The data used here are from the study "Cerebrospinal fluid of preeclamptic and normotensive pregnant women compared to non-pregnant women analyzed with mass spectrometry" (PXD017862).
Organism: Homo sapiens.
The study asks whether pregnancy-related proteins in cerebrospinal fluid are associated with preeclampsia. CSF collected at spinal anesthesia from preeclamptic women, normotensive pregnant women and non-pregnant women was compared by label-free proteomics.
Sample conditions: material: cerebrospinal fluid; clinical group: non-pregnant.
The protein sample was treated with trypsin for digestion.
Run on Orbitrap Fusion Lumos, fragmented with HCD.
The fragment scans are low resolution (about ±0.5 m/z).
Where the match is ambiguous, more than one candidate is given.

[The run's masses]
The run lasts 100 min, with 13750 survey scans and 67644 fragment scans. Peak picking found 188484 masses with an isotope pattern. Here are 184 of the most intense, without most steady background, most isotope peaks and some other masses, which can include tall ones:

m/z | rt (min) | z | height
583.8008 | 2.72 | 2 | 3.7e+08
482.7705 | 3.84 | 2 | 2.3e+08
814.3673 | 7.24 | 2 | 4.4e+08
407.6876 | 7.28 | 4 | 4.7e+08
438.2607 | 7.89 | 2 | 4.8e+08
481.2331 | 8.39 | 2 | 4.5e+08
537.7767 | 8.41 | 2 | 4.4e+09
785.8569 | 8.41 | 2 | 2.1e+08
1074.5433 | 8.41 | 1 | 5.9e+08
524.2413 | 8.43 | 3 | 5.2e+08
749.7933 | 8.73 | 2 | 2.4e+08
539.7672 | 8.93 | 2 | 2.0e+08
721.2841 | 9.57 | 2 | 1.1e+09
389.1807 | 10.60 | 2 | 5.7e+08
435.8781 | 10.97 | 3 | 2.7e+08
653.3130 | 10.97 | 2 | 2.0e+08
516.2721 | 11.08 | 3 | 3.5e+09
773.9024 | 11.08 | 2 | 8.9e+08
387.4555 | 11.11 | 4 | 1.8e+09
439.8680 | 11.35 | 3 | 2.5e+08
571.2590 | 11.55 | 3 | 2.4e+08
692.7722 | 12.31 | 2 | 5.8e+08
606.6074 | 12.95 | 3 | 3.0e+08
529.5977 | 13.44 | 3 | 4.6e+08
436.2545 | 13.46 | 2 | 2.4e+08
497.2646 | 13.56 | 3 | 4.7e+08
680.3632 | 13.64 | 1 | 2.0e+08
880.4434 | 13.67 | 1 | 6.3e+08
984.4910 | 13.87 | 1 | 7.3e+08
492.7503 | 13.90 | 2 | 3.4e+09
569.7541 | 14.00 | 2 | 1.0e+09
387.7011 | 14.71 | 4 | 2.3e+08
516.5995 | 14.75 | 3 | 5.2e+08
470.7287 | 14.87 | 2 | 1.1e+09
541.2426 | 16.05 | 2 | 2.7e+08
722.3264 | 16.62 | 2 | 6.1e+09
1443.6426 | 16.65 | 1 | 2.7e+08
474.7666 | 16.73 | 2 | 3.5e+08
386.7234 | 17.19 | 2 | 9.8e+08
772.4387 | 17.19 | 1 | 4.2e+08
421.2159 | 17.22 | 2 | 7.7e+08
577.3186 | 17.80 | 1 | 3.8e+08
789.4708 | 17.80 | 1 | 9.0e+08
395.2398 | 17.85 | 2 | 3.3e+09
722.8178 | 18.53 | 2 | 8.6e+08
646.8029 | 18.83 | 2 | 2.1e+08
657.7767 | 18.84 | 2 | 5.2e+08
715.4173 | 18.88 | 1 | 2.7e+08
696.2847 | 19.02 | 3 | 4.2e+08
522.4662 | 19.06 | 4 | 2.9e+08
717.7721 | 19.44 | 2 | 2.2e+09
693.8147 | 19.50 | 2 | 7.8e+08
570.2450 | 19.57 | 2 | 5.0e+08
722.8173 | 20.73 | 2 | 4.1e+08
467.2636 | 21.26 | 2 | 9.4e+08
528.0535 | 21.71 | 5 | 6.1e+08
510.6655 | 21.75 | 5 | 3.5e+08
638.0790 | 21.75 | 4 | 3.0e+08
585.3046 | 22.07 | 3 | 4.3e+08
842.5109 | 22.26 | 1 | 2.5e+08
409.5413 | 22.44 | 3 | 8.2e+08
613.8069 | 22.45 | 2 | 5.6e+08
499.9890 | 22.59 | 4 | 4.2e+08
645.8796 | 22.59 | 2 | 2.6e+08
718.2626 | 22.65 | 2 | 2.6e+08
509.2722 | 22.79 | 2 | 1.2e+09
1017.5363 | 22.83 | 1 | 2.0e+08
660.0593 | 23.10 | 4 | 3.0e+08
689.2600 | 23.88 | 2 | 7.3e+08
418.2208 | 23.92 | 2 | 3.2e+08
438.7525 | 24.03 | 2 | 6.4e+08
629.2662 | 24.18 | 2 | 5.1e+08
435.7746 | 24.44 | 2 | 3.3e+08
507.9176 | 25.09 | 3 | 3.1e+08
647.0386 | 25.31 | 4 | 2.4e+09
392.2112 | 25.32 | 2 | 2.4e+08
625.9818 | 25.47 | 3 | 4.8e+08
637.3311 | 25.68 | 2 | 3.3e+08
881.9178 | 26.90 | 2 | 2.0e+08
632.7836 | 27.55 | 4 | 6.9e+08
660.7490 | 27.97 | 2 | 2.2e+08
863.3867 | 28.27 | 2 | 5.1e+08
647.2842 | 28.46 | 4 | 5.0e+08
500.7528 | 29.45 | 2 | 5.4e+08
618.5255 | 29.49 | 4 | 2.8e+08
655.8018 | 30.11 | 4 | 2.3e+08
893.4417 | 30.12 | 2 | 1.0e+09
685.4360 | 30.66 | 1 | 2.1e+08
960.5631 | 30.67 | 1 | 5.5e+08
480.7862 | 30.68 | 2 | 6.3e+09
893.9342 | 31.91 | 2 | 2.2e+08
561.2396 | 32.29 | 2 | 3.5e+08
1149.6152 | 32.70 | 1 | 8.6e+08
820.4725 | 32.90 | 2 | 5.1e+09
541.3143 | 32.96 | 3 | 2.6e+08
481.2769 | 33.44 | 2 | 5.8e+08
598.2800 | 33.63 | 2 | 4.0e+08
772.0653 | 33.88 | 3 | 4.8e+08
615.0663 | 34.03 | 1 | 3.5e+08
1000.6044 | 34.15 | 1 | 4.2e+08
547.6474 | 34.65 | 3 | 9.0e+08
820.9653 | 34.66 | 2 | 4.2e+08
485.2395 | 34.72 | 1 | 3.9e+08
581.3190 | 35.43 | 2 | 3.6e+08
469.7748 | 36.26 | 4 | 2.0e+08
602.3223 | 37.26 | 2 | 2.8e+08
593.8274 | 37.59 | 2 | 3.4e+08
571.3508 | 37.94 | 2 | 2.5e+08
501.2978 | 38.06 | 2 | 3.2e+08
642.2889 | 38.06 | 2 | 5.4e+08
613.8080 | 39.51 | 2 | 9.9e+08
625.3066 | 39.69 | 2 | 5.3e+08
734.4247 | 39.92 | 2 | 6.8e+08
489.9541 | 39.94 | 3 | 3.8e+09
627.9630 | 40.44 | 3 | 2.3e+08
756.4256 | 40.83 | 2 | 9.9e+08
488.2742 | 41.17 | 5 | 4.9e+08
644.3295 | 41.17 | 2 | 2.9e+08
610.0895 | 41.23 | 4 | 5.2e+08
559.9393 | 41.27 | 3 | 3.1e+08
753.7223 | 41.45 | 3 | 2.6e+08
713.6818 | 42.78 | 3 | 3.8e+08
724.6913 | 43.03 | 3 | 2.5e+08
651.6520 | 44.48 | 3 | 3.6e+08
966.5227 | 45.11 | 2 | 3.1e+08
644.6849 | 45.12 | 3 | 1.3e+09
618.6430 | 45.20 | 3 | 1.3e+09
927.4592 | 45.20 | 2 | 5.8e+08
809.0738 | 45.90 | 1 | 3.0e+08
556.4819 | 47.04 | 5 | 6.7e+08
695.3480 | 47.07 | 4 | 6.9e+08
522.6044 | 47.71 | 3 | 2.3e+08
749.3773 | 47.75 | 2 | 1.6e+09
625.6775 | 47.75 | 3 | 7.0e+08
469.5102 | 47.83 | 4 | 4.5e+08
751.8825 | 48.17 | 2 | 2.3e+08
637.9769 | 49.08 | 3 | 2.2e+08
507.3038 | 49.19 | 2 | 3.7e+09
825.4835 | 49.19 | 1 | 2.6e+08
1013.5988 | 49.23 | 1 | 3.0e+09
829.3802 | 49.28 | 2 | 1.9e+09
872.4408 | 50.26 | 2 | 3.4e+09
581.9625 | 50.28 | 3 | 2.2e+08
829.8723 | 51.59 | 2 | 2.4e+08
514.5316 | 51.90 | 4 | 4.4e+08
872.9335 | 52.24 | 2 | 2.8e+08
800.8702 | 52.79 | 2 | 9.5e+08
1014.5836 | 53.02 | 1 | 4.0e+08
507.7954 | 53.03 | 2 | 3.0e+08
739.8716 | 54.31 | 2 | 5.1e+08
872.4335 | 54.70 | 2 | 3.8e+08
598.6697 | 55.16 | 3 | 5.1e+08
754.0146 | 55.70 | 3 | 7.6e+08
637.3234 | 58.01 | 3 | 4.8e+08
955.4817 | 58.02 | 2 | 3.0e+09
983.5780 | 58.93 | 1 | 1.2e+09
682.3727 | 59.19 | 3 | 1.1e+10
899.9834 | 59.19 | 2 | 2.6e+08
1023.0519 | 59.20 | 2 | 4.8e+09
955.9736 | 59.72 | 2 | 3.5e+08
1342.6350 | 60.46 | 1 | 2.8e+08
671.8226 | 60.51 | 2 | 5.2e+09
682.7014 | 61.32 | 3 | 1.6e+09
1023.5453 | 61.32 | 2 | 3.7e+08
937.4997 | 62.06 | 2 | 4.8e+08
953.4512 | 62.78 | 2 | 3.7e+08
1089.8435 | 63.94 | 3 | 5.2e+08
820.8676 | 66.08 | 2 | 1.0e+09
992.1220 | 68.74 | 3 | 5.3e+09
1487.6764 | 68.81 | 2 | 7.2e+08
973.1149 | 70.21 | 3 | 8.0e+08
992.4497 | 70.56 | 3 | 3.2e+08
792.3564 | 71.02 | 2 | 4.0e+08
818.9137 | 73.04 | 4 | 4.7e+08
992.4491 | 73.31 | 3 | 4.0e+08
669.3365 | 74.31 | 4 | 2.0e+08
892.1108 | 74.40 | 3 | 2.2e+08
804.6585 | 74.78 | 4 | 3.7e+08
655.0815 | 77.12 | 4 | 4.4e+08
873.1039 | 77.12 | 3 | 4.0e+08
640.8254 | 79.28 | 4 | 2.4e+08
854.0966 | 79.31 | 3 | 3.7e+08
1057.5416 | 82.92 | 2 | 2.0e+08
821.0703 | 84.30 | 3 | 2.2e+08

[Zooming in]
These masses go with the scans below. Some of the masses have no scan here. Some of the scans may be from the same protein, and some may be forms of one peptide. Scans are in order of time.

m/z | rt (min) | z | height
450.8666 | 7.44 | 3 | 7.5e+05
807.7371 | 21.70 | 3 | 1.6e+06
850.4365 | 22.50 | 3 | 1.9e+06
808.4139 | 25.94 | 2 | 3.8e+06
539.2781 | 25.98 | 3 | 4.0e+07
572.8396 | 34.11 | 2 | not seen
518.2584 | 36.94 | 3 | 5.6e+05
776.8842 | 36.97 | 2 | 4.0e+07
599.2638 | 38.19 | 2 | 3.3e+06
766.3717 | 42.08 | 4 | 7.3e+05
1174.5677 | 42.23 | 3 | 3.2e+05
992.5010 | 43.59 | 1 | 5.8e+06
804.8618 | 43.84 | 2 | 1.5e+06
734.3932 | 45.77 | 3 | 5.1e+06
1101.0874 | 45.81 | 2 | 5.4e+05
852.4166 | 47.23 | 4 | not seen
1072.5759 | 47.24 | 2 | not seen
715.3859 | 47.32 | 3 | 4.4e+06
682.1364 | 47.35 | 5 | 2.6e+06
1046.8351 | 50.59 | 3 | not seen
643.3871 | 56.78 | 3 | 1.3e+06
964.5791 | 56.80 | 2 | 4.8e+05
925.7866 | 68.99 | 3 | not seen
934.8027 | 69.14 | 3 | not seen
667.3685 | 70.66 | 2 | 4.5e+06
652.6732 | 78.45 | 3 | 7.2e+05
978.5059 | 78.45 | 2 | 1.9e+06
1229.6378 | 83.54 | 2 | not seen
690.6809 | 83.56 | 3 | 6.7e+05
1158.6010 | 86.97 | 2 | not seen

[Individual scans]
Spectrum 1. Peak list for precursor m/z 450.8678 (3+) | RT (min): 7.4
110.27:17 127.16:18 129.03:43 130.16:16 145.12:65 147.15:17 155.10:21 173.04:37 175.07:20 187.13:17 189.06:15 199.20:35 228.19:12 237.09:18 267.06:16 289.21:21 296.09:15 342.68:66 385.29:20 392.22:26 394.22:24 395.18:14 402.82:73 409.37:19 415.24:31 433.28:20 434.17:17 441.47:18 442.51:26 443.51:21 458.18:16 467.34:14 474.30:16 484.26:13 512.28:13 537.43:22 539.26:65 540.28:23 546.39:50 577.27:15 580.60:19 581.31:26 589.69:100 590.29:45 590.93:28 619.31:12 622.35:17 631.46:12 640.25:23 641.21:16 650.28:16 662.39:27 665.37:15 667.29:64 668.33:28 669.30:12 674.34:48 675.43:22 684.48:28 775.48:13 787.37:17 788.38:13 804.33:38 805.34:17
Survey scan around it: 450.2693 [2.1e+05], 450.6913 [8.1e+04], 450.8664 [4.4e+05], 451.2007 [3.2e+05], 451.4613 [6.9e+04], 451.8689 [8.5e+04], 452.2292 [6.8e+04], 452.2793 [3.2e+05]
Ions assigned:
y11²⁺	589.69
y7²⁺	402.82
b7²⁺	342.68
a2	145.12
y5	539.26
y6	667.29
y10²⁺	546.39
y7	804.33
b2	173.04
y6 isotope	668.33
y4	392.22
y5 isotope	540.28
y12²⁺	640.25
b2-H2O	155.10
y3	289.21
y1	175.07
y7 isotope	805.34
y8²⁺	467.34
Matches:
1. ATSGTEHQFCGGR | firm
From: Procollagen C-endopeptidase enhancer 1 (PCOLCE, Q15113)

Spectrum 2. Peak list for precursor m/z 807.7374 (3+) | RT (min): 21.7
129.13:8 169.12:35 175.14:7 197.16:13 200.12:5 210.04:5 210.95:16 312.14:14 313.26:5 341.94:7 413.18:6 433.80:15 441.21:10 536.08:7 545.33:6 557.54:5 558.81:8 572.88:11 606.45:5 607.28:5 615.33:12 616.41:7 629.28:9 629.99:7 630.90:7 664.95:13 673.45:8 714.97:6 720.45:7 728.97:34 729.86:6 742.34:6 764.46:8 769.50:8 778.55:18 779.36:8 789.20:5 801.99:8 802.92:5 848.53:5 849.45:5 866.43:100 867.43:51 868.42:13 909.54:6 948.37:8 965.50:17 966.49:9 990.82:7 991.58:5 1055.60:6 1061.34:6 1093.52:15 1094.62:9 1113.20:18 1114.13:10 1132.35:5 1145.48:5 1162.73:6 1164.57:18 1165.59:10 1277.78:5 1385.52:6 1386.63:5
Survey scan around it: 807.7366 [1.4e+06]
Ions assigned:
y8	866.43
y8 isotope	867.43
a2	169.12
b12²⁺	728.97
y11	1164.57
b13²⁺	778.55
y19²⁺	1113.20
y9	965.50
y10	1093.52
y8²⁺	433.80
b3	312.14
b11²⁺	664.95
b2	197.16
b9²⁺	572.88
b4	441.21
y11 isotope	1165.59
b10²⁺	629.28
y10 isotope	1094.62
y9 isotope	966.49
y7 or b13-H2O²⁺	769.50
precursor-H2O³⁺	801.99
y1	175.14
y20²⁺	1162.73
y16²⁺	909.54
y5	545.33
y18²⁺	1055.60
a4	413.18
y12	1277.78
y8-H2O	848.53
Matches:
1. PVDEYKDC(cam)HLAQVPSHTVVAR | firm
From: Serotransferrin (TF, P02787)

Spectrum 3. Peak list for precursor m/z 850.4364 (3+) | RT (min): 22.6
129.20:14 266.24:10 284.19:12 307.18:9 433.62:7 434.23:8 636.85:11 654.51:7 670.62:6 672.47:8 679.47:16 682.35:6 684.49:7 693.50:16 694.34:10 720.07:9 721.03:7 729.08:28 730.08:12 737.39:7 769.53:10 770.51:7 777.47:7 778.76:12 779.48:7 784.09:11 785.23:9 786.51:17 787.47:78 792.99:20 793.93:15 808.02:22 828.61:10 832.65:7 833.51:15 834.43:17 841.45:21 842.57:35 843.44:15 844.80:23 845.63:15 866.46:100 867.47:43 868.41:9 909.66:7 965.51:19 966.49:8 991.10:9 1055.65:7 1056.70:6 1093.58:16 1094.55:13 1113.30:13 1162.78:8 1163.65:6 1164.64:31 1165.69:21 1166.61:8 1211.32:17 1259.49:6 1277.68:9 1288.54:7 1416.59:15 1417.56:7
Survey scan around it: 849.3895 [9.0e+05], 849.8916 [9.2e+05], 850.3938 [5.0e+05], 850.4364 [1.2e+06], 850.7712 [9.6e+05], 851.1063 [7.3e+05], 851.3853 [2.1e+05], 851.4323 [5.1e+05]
Relative to scan 2, this peptide measures about 128.10 Da heavier. Recurring here: that scan's y9, y10, y11, y12, y16²⁺, y18²⁺, y19²⁺ and y20²⁺. Shifted by that mass, divided by the ion's charge: scan 2's b9²⁺ to 636.85 (b10²⁺ here), b10²⁺ to 693.50 (b11²⁺ here), b11²⁺ to 729.08 (b12²⁺ here), b12²⁺ to 792.99 (b13²⁺ here), b13²⁺ to 842.57 (b14²⁺ here).
Ions assigned:
y8	866.46
y14²⁺	787.47
y8 isotope	867.47
b14²⁺	842.57
y11	1164.64
b12²⁺	729.08
precursor-H2O³⁺	844.80
y21³⁺	808.02
y11 isotope	1165.69
b13²⁺	792.99
y9	965.51
y21²⁺	1211.32
b11²⁺	693.50
y10	1093.58
b14-H2O²⁺	833.51
y10 isotope	1094.55
y19²⁺	1113.30
b13-H2O²⁺	784.09
b10²⁺	636.85
y7	769.53
b12-H2O²⁺	720.07
y12	1277.68
y17²⁺	991.10
b3-H2O	307.18
y20²⁺	1162.78
y9 isotope	966.49
b11-H2O²⁺	684.49
y8²⁺	433.62
y18²⁺	1055.65
y16²⁺	909.66
y6	682.35
Matches:
1. KPVDEYKDC(cam)HLAQVPSHTVVAR | firm
From: Serotransferrin (TF, P02787)

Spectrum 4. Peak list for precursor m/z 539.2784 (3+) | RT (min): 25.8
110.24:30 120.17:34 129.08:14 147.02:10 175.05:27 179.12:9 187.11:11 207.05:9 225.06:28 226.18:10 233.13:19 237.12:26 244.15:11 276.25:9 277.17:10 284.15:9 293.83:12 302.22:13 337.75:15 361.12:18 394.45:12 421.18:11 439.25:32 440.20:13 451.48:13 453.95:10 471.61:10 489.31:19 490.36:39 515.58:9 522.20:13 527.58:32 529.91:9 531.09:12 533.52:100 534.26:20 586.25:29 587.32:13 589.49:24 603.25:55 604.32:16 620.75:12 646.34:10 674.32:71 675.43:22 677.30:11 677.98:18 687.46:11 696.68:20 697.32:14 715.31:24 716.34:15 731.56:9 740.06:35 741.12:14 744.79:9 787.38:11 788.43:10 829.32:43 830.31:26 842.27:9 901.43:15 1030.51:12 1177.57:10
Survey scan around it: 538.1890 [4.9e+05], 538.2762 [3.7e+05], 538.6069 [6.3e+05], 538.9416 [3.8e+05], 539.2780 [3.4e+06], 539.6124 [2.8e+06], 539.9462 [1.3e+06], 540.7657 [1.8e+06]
Ions assigned:
precursor-H2O³⁺	533.52
y6	674.32
y5	603.25
b7	829.32
y13²⁺	740.06
imm F	120.17
b4	439.25
b5	586.25
b2	225.06
y1	175.05
b7 isotope	830.31
b6	715.31
y10²⁺	589.49
y6 isotope	675.43
y12²⁺	696.68
y4	489.31
y3	361.12
y5 isotope	604.32
y8	901.43
y6²⁺	337.75
b6-H2O	697.32
y8²⁺	451.48
b5 isotope	587.32
y5²⁺	302.22
b4 isotope	440.20
b5²⁺	293.83
y9	1030.51
y7²⁺	394.45
y7	787.38
b4-H2O	421.18
b8²⁺	471.61
y10	1177.57
y9²⁺	515.58
b2-H2O	207.05
Matches:
1. HSTIFENLANKADR | firm
From: Serotransferrin (TF, P02787)

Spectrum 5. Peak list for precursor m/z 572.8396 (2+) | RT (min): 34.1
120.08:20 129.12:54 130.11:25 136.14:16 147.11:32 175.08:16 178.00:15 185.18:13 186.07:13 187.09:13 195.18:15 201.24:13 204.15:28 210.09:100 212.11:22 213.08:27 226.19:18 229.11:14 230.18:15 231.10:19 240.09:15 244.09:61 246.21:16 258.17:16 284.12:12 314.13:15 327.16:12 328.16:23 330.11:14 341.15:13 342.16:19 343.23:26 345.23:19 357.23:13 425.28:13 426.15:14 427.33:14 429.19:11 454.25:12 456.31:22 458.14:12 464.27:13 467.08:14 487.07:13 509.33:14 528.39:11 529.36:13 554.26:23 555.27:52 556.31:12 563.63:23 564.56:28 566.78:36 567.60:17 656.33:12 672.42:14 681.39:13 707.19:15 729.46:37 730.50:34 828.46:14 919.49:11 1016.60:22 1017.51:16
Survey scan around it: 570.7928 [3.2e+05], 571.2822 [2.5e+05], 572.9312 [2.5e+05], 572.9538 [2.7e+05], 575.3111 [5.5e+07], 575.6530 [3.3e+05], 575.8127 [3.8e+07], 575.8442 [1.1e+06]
Ions assigned:
y1-H2O	129.12
y1	147.11
y2	204.15
y9	1016.60
imm F	120.08
b2	226.19
y9 isotope	1017.51
b7	828.46
y2-NH3	187.09
b6	681.39
y4	464.27
b3	341.15
b4	454.25
y8	919.49
Matches:
1. KPN(deam)LQVFLGK | good
From: Kallikrein-6 (KLK6, Q92876)

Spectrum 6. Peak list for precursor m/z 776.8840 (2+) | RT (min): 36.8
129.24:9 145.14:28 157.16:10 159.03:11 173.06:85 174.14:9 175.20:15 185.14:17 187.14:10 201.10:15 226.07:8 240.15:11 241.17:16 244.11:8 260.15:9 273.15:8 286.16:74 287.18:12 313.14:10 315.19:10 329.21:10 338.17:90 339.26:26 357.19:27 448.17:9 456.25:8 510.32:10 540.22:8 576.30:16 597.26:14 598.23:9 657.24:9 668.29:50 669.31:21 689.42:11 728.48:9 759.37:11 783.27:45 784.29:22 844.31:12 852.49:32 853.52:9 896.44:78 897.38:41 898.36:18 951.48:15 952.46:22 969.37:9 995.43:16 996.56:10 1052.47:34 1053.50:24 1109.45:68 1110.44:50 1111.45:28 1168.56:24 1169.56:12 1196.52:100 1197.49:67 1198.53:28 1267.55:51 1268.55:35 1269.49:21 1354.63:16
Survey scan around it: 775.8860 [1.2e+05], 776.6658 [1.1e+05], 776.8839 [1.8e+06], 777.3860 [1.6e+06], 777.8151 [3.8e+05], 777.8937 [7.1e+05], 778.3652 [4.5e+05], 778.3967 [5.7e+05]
Ions assigned:
y12	1196.52
y2	338.17
b2	173.06
y8	896.44
b3	286.16
y11	1109.45
y12 isotope	1197.49
y13	1267.55
y6	668.29
y11 isotope	1110.44
y7	783.27
y8 isotope	897.38
y13 isotope	1268.55
y10	1052.47
a2	145.14
b4	357.19
y10 isotope	1053.50
y7 isotope	784.29
y6 isotope	669.31
y9	995.43
y1	175.20
y5	597.26
a4	329.21
y4	510.32
y9 isotope	996.56
y1-H2O	157.16
b8	657.24
b7-H2O	540.22
Matches:
1. TALASGGVLDASGDYR | firm
From: Beta-1,4-glucuronyltransferase 1 (B4GAT1, O43505)

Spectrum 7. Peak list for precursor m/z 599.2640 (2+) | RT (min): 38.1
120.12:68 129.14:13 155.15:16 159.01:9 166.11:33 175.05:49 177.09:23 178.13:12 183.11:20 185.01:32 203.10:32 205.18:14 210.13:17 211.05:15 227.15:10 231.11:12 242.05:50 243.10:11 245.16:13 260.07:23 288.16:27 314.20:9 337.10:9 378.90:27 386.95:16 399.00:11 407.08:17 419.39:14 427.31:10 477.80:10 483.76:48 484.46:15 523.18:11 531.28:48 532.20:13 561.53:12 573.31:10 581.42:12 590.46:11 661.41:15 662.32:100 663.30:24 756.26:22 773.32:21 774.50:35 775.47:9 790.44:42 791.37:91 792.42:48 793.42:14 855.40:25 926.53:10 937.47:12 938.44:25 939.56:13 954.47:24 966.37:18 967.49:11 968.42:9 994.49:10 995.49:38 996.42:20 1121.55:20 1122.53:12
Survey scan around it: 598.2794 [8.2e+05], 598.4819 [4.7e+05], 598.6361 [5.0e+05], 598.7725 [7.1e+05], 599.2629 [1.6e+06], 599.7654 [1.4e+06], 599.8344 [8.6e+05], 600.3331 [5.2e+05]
Ions assigned:
y5	662.32
y6	791.37
imm F	120.12
b3-H2O	242.05
a2 or y1	175.05
y4	531.28
y6 isotope	792.42
y8	995.49
b2-H2O	185.01
b2	203.10
y2	288.16
y7	938.44
y5 isotope	663.30
b3	260.07
y8 isotope	996.42
b4	407.08
y4 isotope	532.20
y7 isotope	939.56
precursor-H2O²⁺	590.46
Matches:
1. DSGFQ(deam)MNQ(deam)LR | tentative
2. DSGFQ(deam)MN(deam)QLR | speculative
3. DSGFQMN(deam)Q(deam)LR | speculative
From: Serotransferrin (TF, P02787)

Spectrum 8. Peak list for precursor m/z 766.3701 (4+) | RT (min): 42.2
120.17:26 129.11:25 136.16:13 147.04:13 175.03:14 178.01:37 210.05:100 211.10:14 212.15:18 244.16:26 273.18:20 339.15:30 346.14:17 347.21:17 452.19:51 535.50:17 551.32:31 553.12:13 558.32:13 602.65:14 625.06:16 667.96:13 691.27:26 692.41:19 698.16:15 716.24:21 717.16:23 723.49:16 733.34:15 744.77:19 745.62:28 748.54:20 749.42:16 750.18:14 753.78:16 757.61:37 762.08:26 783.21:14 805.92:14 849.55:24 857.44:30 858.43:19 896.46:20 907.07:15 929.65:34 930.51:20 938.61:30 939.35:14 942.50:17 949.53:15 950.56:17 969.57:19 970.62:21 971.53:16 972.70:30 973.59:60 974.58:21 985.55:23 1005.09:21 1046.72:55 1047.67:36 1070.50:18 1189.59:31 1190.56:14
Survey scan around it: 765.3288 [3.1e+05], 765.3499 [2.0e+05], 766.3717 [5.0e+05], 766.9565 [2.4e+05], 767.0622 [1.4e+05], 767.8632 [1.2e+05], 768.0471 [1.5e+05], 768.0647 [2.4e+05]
Ions assigned:
y17²⁺	1046.72
y15²⁺	929.65
b7	857.44
b24³⁺ or y16²⁺	972.70
b2	244.16
imm F	120.17
y1-H2O	129.11
y14²⁺	849.55
b8	970.62
b22³⁺	896.46
b7 isotope	858.43
a8	942.50
b8 isotope	971.53
y17³⁺	698.16
y13²⁺	805.92
b4	558.32
y1	147.04
Matches:
1. SRWQQGNIFSC(cam)SVMHEALHNRFTQK at M+1 | tentative
2. SRWQQ(deam)GNIFSC(cam)SVMHEALHNRFTQK | speculative
3. SRWQQGN(deam)IFSC(cam)SVMHEALHNRFTQK | speculative
From: Immunoglobulin heavy constant gamma 3 (IGHG3, P01860), if the peptide is right

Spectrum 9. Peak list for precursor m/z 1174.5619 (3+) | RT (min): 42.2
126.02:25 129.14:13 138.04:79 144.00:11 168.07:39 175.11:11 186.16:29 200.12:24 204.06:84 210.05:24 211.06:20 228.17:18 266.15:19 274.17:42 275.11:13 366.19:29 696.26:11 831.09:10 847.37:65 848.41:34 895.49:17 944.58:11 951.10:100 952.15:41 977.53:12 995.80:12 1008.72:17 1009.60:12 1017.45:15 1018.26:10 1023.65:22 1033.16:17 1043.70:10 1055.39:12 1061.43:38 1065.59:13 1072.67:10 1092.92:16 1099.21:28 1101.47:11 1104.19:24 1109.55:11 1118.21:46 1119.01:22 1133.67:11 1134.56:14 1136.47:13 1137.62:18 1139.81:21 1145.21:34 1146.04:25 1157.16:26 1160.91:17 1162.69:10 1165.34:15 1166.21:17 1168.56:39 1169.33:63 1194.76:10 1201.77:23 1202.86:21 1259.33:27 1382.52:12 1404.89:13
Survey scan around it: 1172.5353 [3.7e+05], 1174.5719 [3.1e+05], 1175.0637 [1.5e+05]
Ions assigned:
precursor-H2O³⁺	1168.56
y19²⁺	1145.21
y27³⁺	1099.21
b21²⁺	1259.33
b2-H2O	210.05
a2	200.12
b2	228.17
y9	1134.56
y23²⁺	1404.89
y18²⁺	1065.59
y1	175.11
b6-H2O	696.26
b9-H2O	1101.47
b20²⁺	1194.76
Matches:
1. NLNEKDYELLC(cam)LDGTRKPVEEYAN(deam)C(cam)HLAR | fair
From: Serotransferrin (TF, P02787), if the peptide is right

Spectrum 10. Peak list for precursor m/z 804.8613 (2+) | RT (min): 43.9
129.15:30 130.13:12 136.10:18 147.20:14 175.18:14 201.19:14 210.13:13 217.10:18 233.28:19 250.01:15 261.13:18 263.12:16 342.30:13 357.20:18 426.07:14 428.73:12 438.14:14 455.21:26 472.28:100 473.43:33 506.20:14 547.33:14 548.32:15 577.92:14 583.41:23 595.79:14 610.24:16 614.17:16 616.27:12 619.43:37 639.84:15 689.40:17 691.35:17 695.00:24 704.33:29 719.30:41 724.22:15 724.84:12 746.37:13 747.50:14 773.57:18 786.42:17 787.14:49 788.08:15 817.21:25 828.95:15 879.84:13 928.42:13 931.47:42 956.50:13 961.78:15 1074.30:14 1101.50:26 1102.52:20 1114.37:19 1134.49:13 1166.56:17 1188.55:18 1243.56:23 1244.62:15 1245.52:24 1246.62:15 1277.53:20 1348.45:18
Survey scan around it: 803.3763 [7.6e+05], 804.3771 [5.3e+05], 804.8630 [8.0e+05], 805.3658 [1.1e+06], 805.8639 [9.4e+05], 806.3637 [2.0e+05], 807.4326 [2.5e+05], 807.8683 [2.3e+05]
Ions assigned:
y4	472.28
y8	931.47
y4 isotope	473.43
y1-H2O	129.15
y6	704.33
y4-NH3	455.21
y10	1101.50
y12	1245.52
y10 isotope	1102.52
y11	1188.55
y3-H2O	357.20
b2	217.10
y2	261.13
b13	1348.45
y12 isotope	1246.62
y1	147.20
Matches:
1. LCM(ox)GSGLNLCEPNNK | firm
From: Serotransferrin (TF, P02787)

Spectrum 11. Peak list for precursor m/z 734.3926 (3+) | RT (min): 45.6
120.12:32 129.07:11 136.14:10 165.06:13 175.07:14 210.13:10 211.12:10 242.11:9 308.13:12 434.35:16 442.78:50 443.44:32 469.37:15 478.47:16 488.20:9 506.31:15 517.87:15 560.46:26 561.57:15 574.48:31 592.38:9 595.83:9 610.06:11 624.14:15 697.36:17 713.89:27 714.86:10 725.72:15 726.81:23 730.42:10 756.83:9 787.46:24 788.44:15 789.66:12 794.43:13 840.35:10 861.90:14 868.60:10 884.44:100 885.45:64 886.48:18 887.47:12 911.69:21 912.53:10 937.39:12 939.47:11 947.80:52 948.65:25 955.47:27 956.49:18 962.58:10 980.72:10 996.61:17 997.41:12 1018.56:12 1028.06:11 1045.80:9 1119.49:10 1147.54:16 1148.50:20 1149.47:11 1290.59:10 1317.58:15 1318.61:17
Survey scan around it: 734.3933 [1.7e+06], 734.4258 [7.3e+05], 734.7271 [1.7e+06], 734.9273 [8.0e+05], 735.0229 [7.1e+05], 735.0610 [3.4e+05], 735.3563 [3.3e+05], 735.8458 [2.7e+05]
Ions assigned:
y8	884.44
y8 isotope	885.45
y18²⁺	947.80
y8²⁺	442.78
imm F	120.12
b10²⁺	574.48
y9	955.47
y7	787.46
y9 isotope	956.49
b10	1147.54
y9²⁺	478.47
b8²⁺	469.37
b9²⁺	517.87
b12	1317.58
y7 isotope	788.44
y1	175.07
b2	308.13
b8	937.39
y6	730.42
y16²⁺	868.60
y4	488.20
Matches:
1. FC(cam)GTFRPAPLVAPGNQVTLR | firm
From: Procollagen C-endopeptidase enhancer 1 (PCOLCE, Q15113)

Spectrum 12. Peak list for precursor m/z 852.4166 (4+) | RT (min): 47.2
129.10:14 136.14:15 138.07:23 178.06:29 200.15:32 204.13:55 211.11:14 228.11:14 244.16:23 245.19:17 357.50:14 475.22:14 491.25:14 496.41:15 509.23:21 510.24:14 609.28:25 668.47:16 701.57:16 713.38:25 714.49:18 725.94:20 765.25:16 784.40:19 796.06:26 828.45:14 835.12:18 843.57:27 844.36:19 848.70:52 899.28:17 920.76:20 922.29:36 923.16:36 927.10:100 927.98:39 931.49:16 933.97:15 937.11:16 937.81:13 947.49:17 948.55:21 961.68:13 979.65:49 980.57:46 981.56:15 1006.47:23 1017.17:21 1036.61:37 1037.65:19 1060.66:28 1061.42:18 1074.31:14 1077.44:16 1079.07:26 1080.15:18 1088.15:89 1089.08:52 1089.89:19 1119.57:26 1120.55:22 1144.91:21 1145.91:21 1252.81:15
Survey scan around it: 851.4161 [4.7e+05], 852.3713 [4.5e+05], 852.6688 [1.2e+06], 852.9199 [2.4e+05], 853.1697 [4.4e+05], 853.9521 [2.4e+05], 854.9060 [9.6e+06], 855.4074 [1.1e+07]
Ions assigned:
y19²⁺	1088.15
y25³⁺ or y17²⁺	979.65
y18²⁺	1036.61
y16²⁺	922.29
a2	200.15
y27³⁺	1060.66
y14²⁺	843.57
b9	1119.57
y6	713.38
b8	1006.47
b9 isotope	1120.55
y20²⁺	1144.91
y19³⁺	725.94
y7	784.40
y8	947.49
y24³⁺ or b24³⁺	937.11
b11²⁺	668.47
y12²⁺	701.57
y4	496.41
imm Y	136.14
b2-NH3	211.11
b2	228.11
Matches:
1. NLNEKDYELLCLDGTRKPVEEYANCHLAR | firm
From: Serotransferrin (TF, P02787)

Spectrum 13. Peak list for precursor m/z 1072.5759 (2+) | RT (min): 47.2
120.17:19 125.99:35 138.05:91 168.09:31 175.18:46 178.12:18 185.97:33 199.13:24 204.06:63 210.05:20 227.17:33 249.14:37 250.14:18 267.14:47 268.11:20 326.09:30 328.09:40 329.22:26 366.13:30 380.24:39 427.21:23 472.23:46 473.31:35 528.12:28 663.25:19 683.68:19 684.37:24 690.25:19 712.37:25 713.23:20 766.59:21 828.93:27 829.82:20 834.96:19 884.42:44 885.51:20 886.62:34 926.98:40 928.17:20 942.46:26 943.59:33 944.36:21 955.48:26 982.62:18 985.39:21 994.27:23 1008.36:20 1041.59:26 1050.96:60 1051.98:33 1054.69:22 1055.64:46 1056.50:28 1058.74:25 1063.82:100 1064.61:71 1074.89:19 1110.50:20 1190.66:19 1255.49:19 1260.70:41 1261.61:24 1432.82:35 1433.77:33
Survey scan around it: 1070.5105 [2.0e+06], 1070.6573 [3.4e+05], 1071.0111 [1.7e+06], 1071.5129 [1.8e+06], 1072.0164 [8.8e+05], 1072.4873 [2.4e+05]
Relative to scan 11, the neutral mass is about 57.02 Da lighter. Recurring here: scan 11's y1, y8 and y9. Moved by the same mass: scan 11's b12 to 1260.70.
Ions assigned:
precursor-H2O²⁺	1063.82
y1	175.18
y8	884.42
b12	1260.70
y14	1432.82
y14 isotope	1433.77
a5 or y10²⁺	528.12
b16²⁺	828.93
y9	955.48
b6	712.37
a6	684.37
b12 isotope	1261.61
y10	1054.69
y8 isotope	885.51
Matches:
1. FCGTFRPAPLVAPGNQVTLR | good
From: Procollagen C-endopeptidase enhancer 1 (PCOLCE, Q15113)

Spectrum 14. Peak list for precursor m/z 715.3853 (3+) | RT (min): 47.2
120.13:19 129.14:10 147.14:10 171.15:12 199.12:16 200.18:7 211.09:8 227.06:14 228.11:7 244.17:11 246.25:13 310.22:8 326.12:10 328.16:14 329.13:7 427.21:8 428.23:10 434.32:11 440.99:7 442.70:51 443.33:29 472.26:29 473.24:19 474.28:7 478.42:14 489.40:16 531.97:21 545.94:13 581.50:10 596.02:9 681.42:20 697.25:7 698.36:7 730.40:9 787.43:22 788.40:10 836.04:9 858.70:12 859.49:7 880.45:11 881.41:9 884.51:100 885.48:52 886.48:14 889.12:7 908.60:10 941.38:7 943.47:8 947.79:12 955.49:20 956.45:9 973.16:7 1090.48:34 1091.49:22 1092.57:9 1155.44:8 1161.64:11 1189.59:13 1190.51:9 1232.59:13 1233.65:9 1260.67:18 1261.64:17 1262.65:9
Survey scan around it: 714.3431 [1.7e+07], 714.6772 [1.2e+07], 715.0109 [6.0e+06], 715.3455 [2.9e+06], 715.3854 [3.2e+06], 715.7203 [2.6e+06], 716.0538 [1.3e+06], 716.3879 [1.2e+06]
The same neutral mass as scan 13, in a different charge state and at about the same time. Shared peaks include scan 13's b12, y8 and y9.
Ions assigned:
y8	884.51
y8 isotope	885.48
y8²⁺	442.70
b10	1090.48
y7	787.43
b10 isotope	1091.49
y9	955.49
imm F	120.13
b12	1260.67
b12 isotope	1261.64
b9²⁺	489.40
y9²⁺	478.42
b11	1189.59
b10²⁺	545.94
y18²⁺	947.79
b8	880.45
y7 isotope	788.40
b11 isotope	1190.51
y9 isotope	956.45
y6	730.40
b8²⁺	440.99
Matches:
1. FCGTFRPAPLVAPGNQVTLR | good
From: Procollagen C-endopeptidase enhancer 1 (PCOLCE, Q15113)

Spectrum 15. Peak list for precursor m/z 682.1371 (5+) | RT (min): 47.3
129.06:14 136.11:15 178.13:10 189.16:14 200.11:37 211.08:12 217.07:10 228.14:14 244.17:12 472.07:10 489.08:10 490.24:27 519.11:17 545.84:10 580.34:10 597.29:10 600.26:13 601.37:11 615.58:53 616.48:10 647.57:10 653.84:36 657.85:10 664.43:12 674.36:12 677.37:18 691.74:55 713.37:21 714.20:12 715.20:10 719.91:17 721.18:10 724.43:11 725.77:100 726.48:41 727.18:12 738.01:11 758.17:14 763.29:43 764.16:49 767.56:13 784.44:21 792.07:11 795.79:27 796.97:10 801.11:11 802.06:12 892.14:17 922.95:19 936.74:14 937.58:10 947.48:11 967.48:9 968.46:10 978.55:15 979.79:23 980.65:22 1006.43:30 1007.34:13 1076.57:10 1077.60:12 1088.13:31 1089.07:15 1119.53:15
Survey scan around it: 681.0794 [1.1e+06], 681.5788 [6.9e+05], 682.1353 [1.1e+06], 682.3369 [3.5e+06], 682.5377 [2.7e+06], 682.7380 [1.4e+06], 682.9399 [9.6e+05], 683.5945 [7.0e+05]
The same neutral mass as scan 12, in a different charge state and at about the same time. Shared peaks include scan 12's b2, b8, b9, y6, y7, y8, y19²⁺ and y19³⁺.
Ions assigned:
y19³⁺	725.77
y18³⁺	691.74
y16³⁺	615.58
y20³⁺	763.29
a2	200.11
y17³⁺	653.84
y19²⁺	1088.13
b8	1006.43
y25³⁺ or y17²⁺	979.79
y6	713.37
y7	784.44
y16²⁺	922.95
imm Y	136.11
b9	1119.53
b2	228.14
b8 isotope	1007.34
b14-H2O²⁺	802.06
b2-NH3	211.08
y8	947.48
y9	1076.57
Matches:
1. NLNEKDYELLCLDGTRKPVEEYANCHLAR | good
From: Serotransferrin (TF, P02787)

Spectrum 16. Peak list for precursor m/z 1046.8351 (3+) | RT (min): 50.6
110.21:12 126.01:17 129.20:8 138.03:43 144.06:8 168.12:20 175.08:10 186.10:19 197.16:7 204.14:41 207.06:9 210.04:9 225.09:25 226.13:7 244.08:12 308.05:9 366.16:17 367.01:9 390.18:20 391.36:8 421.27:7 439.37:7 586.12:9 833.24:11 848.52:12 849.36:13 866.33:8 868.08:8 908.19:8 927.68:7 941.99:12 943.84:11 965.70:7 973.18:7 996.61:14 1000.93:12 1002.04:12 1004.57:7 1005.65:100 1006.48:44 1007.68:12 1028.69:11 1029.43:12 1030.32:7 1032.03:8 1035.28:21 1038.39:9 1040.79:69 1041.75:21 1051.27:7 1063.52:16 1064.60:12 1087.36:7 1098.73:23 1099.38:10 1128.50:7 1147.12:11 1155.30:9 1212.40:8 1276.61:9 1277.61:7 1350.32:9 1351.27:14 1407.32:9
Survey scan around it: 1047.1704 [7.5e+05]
Ions assigned:
y16²⁺	1005.65
precursor-H2O³⁺	1040.79
b2	225.09
y18²⁺	1098.73
y3	390.18
y16-H2O²⁺ or b9-NH3	996.61
y13²⁺ or b15-H2O²⁺	848.52
y25³⁺	1000.93
y1	175.08
y19²⁺	1155.30
b5	586.12
b2-H2O	207.06
y22²⁺	1350.32
b3-H2O	308.05
y21²⁺	1276.61
y20²⁺	1212.40
b10	1128.50
b4	439.37
b4-H2O	421.27
a2	197.16
y8	1004.57
Matches:
1. HSTIFENLAN(deam)KADRDQYELLC(cam)LDNTR at M+1 | tentative
2. HSTIFENLAN(deam)KADRDQ(deam)YELLC(cam)LDNTR | speculative
3. HSTIFEN(deam)LANKADRDQ(deam)YELLC(cam)LDNTR | speculative
From: Serotransferrin (TF, P02787)

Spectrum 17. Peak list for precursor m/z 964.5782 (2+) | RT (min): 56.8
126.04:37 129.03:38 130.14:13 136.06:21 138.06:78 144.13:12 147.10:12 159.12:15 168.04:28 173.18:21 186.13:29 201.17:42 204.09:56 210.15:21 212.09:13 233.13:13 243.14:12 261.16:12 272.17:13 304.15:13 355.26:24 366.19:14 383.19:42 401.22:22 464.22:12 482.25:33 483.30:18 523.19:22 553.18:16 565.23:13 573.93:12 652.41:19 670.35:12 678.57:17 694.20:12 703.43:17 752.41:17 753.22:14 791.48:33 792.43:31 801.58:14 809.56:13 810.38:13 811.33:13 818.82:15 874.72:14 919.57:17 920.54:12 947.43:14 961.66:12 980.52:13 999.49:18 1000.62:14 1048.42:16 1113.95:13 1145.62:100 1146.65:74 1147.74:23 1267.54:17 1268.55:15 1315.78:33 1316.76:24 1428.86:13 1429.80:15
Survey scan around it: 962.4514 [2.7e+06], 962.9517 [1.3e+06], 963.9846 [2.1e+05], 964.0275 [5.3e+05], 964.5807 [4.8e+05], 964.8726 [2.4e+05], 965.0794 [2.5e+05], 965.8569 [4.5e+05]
Ions assigned:
y10	1145.62
y10 isotope	1146.65
b4-H2O	383.19
b2	201.17
y1-H2O	129.03
b5-H2O	482.25
y7	791.48
y12	1315.78
y12 isotope	1316.76
b4	401.22
imm Y	136.06
a2	173.18
b7-H2O	652.41
y8	919.57
y13	1428.86
a3	272.17
y1	147.10
y8 isotope	920.54
b7	670.35
Matches:
1. SLVTVLGIPQ(deam)KPIITGYK | good
From: Cell adhesion molecule 3 (CADM3, Q8N126)

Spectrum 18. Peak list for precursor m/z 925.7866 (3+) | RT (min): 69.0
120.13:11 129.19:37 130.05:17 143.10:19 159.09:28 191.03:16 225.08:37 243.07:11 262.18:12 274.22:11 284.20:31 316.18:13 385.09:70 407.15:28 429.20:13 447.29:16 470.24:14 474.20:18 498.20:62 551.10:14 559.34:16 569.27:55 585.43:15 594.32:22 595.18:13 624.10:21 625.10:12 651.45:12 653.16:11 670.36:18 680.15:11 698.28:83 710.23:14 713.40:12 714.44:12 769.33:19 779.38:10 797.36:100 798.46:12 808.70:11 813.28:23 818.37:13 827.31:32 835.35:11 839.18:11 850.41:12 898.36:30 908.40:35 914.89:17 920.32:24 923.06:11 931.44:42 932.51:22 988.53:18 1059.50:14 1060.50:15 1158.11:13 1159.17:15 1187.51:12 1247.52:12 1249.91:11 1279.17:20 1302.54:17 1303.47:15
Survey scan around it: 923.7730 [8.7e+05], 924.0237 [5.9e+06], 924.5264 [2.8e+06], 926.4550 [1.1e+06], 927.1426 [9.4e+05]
Ions assigned:
b9	931.44
y1-H2O	129.19
imm W	159.09
b9 isotope	932.51
y5	594.32
b11²⁺	624.10
y8	988.53
y11	1302.54
a2	191.03
y4	447.29
b10²⁺	559.34
y11 isotope	1303.47
y9	1059.50
b8	818.37
y4-H2O	429.20
y6-H2O	713.40
y2	262.18
y10	1187.51
imm F	120.13
y16³⁺	653.16
Matches:
1. SMGGKEDLIWELLN(deam)QAQEHFGKDK at M+1 | fair
From: Serotransferrin (TF, P02787), if the peptide is right

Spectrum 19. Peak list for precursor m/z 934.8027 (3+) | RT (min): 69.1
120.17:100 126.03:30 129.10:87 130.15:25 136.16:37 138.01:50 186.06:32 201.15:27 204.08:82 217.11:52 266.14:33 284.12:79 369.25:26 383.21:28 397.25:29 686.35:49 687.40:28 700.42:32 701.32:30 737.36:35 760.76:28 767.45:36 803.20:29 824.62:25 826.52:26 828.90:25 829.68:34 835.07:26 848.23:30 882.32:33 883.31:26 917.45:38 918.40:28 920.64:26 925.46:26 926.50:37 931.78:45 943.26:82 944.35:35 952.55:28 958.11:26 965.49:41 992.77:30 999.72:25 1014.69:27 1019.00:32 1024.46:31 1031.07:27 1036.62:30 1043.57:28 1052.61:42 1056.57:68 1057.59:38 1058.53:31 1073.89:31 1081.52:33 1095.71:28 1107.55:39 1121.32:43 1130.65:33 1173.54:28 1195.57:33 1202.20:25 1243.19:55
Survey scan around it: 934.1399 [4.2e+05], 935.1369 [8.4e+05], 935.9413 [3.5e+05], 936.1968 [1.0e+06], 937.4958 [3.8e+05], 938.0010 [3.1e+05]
Ions assigned:
imm F	120.17
y1-H2O	129.10
y8	943.26
y2	284.12
y9	1056.57
b13²⁺	686.35
y9 isotope	1057.59
y20³⁺	767.45
y8 isotope	944.35
y7	829.68
y2-H2O	266.14
b8	882.32
y6	700.42
y3	383.21
b2	201.15
y8-H2O	925.46
b15²⁺	824.62
Matches:
1. ISQACELHVAGFDFEVLNEGFLVHK | firm
From: Beta-1,4-glucuronyltransferase 1 (B4GAT1, O43505)

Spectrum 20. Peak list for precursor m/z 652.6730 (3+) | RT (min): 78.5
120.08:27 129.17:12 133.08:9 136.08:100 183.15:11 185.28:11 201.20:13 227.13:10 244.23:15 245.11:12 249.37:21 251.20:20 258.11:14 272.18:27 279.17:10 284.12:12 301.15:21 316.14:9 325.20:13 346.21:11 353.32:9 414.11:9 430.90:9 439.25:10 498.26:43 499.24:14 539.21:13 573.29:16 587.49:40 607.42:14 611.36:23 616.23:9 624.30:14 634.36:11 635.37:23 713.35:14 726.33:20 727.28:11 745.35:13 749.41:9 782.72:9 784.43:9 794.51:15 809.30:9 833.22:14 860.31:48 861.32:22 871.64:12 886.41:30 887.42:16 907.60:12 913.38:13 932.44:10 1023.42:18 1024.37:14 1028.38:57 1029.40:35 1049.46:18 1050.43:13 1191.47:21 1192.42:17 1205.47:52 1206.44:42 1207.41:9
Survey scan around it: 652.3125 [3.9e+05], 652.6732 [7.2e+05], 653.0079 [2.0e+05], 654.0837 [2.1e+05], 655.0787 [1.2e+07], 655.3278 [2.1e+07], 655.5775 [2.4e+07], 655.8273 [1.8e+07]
Ions assigned:
imm Y	136.08
y4	498.26
y7	886.41
y2	272.18
y5	611.36
b2	301.15
y6	726.33
y8	1049.46
y7 isotope	887.42
b7	794.51
b5	624.30
y4 isotope	499.24
y3²⁺	201.20
y8 isotope	1050.43
b8	907.60
b2-NH3	284.12
y6 isotope	727.28
b3	414.11
Matches:
1. WNIPIGLLYC(cam)DLPEPR | firm
From: Serotransferrin (TF, P02787)

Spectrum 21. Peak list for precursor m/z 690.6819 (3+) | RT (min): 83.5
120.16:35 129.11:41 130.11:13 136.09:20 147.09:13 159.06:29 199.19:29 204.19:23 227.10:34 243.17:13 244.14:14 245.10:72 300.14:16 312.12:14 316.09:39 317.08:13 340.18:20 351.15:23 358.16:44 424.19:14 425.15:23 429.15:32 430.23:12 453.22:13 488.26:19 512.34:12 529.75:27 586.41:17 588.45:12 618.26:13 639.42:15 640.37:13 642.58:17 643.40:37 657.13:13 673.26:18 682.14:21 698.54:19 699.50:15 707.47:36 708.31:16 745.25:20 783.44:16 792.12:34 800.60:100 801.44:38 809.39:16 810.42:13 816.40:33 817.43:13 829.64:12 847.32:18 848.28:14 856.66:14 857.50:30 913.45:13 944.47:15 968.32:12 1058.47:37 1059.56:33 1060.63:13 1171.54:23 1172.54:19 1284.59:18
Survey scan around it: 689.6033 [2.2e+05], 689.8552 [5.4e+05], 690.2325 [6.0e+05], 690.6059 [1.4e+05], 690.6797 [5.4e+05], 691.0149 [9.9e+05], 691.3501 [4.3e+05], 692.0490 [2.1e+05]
Ions assigned:
y13²⁺	800.60
b2	245.10
b3	358.16
y1-H2O	129.11
y9	1058.47
y12²⁺	707.47
imm F	120.16
b13²⁺	792.12
b2-H2O	227.10
y7	816.40
y11³⁺	429.15
imm W	159.06
y9²⁺	529.75
y10	1171.54
y2	204.19
y3	351.15
b3-H2O	340.18
y6	745.25
y10 isotope	1172.54
y4	488.26
y12-H2O²⁺	698.54
y11	1284.59
y10²⁺	586.41
y8	944.47
y1	147.09
y7 isotope	817.43
b4-H2O	453.22
y15²⁺	913.45
Matches:
1. EDLIWELLNQAQEHFGK | firm
From: Serotransferrin (TF, P02787)

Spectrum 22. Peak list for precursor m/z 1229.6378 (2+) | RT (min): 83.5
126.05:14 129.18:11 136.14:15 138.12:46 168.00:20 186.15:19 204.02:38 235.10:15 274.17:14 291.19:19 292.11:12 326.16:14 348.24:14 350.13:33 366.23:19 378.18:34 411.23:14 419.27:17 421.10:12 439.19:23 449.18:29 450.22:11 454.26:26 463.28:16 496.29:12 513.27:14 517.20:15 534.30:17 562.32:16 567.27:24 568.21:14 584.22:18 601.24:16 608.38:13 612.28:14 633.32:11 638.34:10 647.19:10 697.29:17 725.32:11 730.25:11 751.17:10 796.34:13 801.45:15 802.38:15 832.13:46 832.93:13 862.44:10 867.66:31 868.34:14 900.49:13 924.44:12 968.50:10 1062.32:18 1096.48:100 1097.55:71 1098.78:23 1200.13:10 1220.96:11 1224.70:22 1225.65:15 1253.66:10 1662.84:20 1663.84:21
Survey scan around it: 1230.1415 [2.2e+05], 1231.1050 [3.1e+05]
Ions assigned:
y10	1096.48
y10 isotope	1097.55
y15²⁺	832.13
b3	378.18
a3	350.13
y16²⁺	867.66
b4	449.18
y4	454.26
y11	1224.70
y15 isotope	1663.84
y15	1662.84
y3	291.19
a5 or y5-NH3	584.22
a6	697.29
y5	601.24
y7	801.45
a2	235.10
y11 isotope	1225.65
imm Y	136.14
b5	612.28
y3-NH3	274.17
b7	796.34
y8	900.49
precursor-H2O²⁺	1220.96
y1-H2O	129.18
y6	730.25
b4 isotope	450.22
b6	725.32
Matches:
1. VYDAYLAPNNLKPVVAEFYGSK | firm
From: Serotransferrin (TF, P02787)

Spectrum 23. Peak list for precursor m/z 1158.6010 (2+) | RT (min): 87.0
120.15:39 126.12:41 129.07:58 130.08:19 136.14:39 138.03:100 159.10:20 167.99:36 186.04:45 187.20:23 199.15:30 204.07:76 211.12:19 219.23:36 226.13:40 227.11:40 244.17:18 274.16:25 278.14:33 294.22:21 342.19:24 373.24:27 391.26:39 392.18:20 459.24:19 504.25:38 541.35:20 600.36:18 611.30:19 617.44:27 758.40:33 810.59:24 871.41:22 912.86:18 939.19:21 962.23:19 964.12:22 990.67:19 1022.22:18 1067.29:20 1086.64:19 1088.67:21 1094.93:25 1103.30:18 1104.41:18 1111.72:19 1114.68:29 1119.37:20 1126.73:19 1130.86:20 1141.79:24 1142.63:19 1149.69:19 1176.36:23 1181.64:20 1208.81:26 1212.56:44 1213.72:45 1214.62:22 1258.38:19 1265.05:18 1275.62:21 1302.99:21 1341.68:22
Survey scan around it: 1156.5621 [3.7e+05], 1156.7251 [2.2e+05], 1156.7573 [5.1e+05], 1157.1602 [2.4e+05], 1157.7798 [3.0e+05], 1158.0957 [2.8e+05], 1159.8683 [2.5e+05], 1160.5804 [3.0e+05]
Ions assigned:
y1-H2O	129.07
y10	1212.56
imm F	120.15
imm Y	136.14
b4	504.25
y6	758.40
a2	199.15
b5	617.44
y11	1341.68
y7	871.41
y2	294.22
y5	611.30
b5-NH3	600.36
Matches:
1. LIYNIVEEEPLMLFTTDFK at M+1 | firm
From: Protocadherin Fat 2 (FAT2, Q9NYQ8)

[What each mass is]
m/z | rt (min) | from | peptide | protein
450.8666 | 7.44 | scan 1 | ATSGTEHQFCGGR | PCOLCE
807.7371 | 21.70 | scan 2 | PVDEYKDC(cam)HLAQVPSHTVVAR | TF
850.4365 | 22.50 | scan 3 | KPVDEYKDC(cam)HLAQVPSHTVVAR | TF
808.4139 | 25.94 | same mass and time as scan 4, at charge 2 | HSTIFENLANKADR | TF
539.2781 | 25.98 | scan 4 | HSTIFENLANKADR | TF
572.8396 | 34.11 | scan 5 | KPN(deam)LQVFLGK | KLK6
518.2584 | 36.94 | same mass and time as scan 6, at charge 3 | TALASGGVLDASGDYR | B4GAT1
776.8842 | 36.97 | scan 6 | TALASGGVLDASGDYR | B4GAT1
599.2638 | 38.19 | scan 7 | DSGFQ(deam)MNQ(deam)LR (site uncertain) | TF
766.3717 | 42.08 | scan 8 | SRWQQGNIFSC(cam)SVMHEALHNRFTQK at M+1 (uncertain) | IGHG3, if the peptide is right
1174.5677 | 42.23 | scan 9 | NLNEKDYELLC(cam)LDGTRKPVEEYAN(deam)C(cam)HLAR (uncertain) | TF, if the peptide is right
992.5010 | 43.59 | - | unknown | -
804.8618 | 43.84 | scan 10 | LCM(ox)GSGLNLCEPNNK | TF
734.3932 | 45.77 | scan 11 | FC(cam)GTFRPAPLVAPGNQVTLR | PCOLCE
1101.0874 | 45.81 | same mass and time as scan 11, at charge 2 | FC(cam)GTFRPAPLVAPGNQVTLR | PCOLCE
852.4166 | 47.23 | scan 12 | NLNEKDYELLCLDGTRKPVEEYANCHLAR | TF
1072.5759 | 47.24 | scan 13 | FCGTFRPAPLVAPGNQVTLR | PCOLCE
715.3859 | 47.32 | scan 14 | FCGTFRPAPLVAPGNQVTLR | PCOLCE
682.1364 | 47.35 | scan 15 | NLNEKDYELLCLDGTRKPVEEYANCHLAR | TF
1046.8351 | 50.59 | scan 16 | HSTIFENLAN(deam)KADRDQYELLC(cam)LDNTR at M+1 (modification uncertain) | TF
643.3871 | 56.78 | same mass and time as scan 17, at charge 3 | SLVTVLGIPQ(deam)KPIITGYK | CADM3
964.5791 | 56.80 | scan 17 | SLVTVLGIPQ(deam)KPIITGYK | CADM3
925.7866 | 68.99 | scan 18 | SMGGKEDLIWELLN(deam)QAQEHFGKDK at M+1 (uncertain) | TF, if the peptide is right
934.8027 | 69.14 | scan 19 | ISQACELHVAGFDFEVLNEGFLVHK | B4GAT1
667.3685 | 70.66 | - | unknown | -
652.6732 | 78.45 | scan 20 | WNIPIGLLYC(cam)DLPEPR | TF
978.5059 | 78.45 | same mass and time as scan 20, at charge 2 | WNIPIGLLYC(cam)DLPEPR | TF
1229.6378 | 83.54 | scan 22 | VYDAYLAPNNLKPVVAEFYGSK | TF
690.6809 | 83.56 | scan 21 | EDLIWELLNQAQEHFGK | TF
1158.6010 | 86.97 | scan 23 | LIYNIVEEEPLMLFTTDFK at M+1 | FAT2

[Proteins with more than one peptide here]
- Scans 1, 11, 13 and 14: 2 peptides of Procollagen C-endopeptidase enhancer 1 (PCOLCE, Q15113). These scans cover residues 111-130 and 150-162 of its 449 residues.
- Scans 2, 3, 4, 7, 10, 12, 15, 16, 20, 21 and 22: 10 peptides of Serotransferrin (TF, P02787). These scans cover residues 86-107, 123-132, 147-162, 226-273, 279-295, 516-530 and 572-600 of its 698 residues. Scans 9 and 18 may belong here too.
- Scans 6 and 19: 2 peptides of Beta-1,4-glucuronyltransferase 1 (B4GAT1, O43505). These scans cover residues 65-80 and 350-374 of its 415 residues.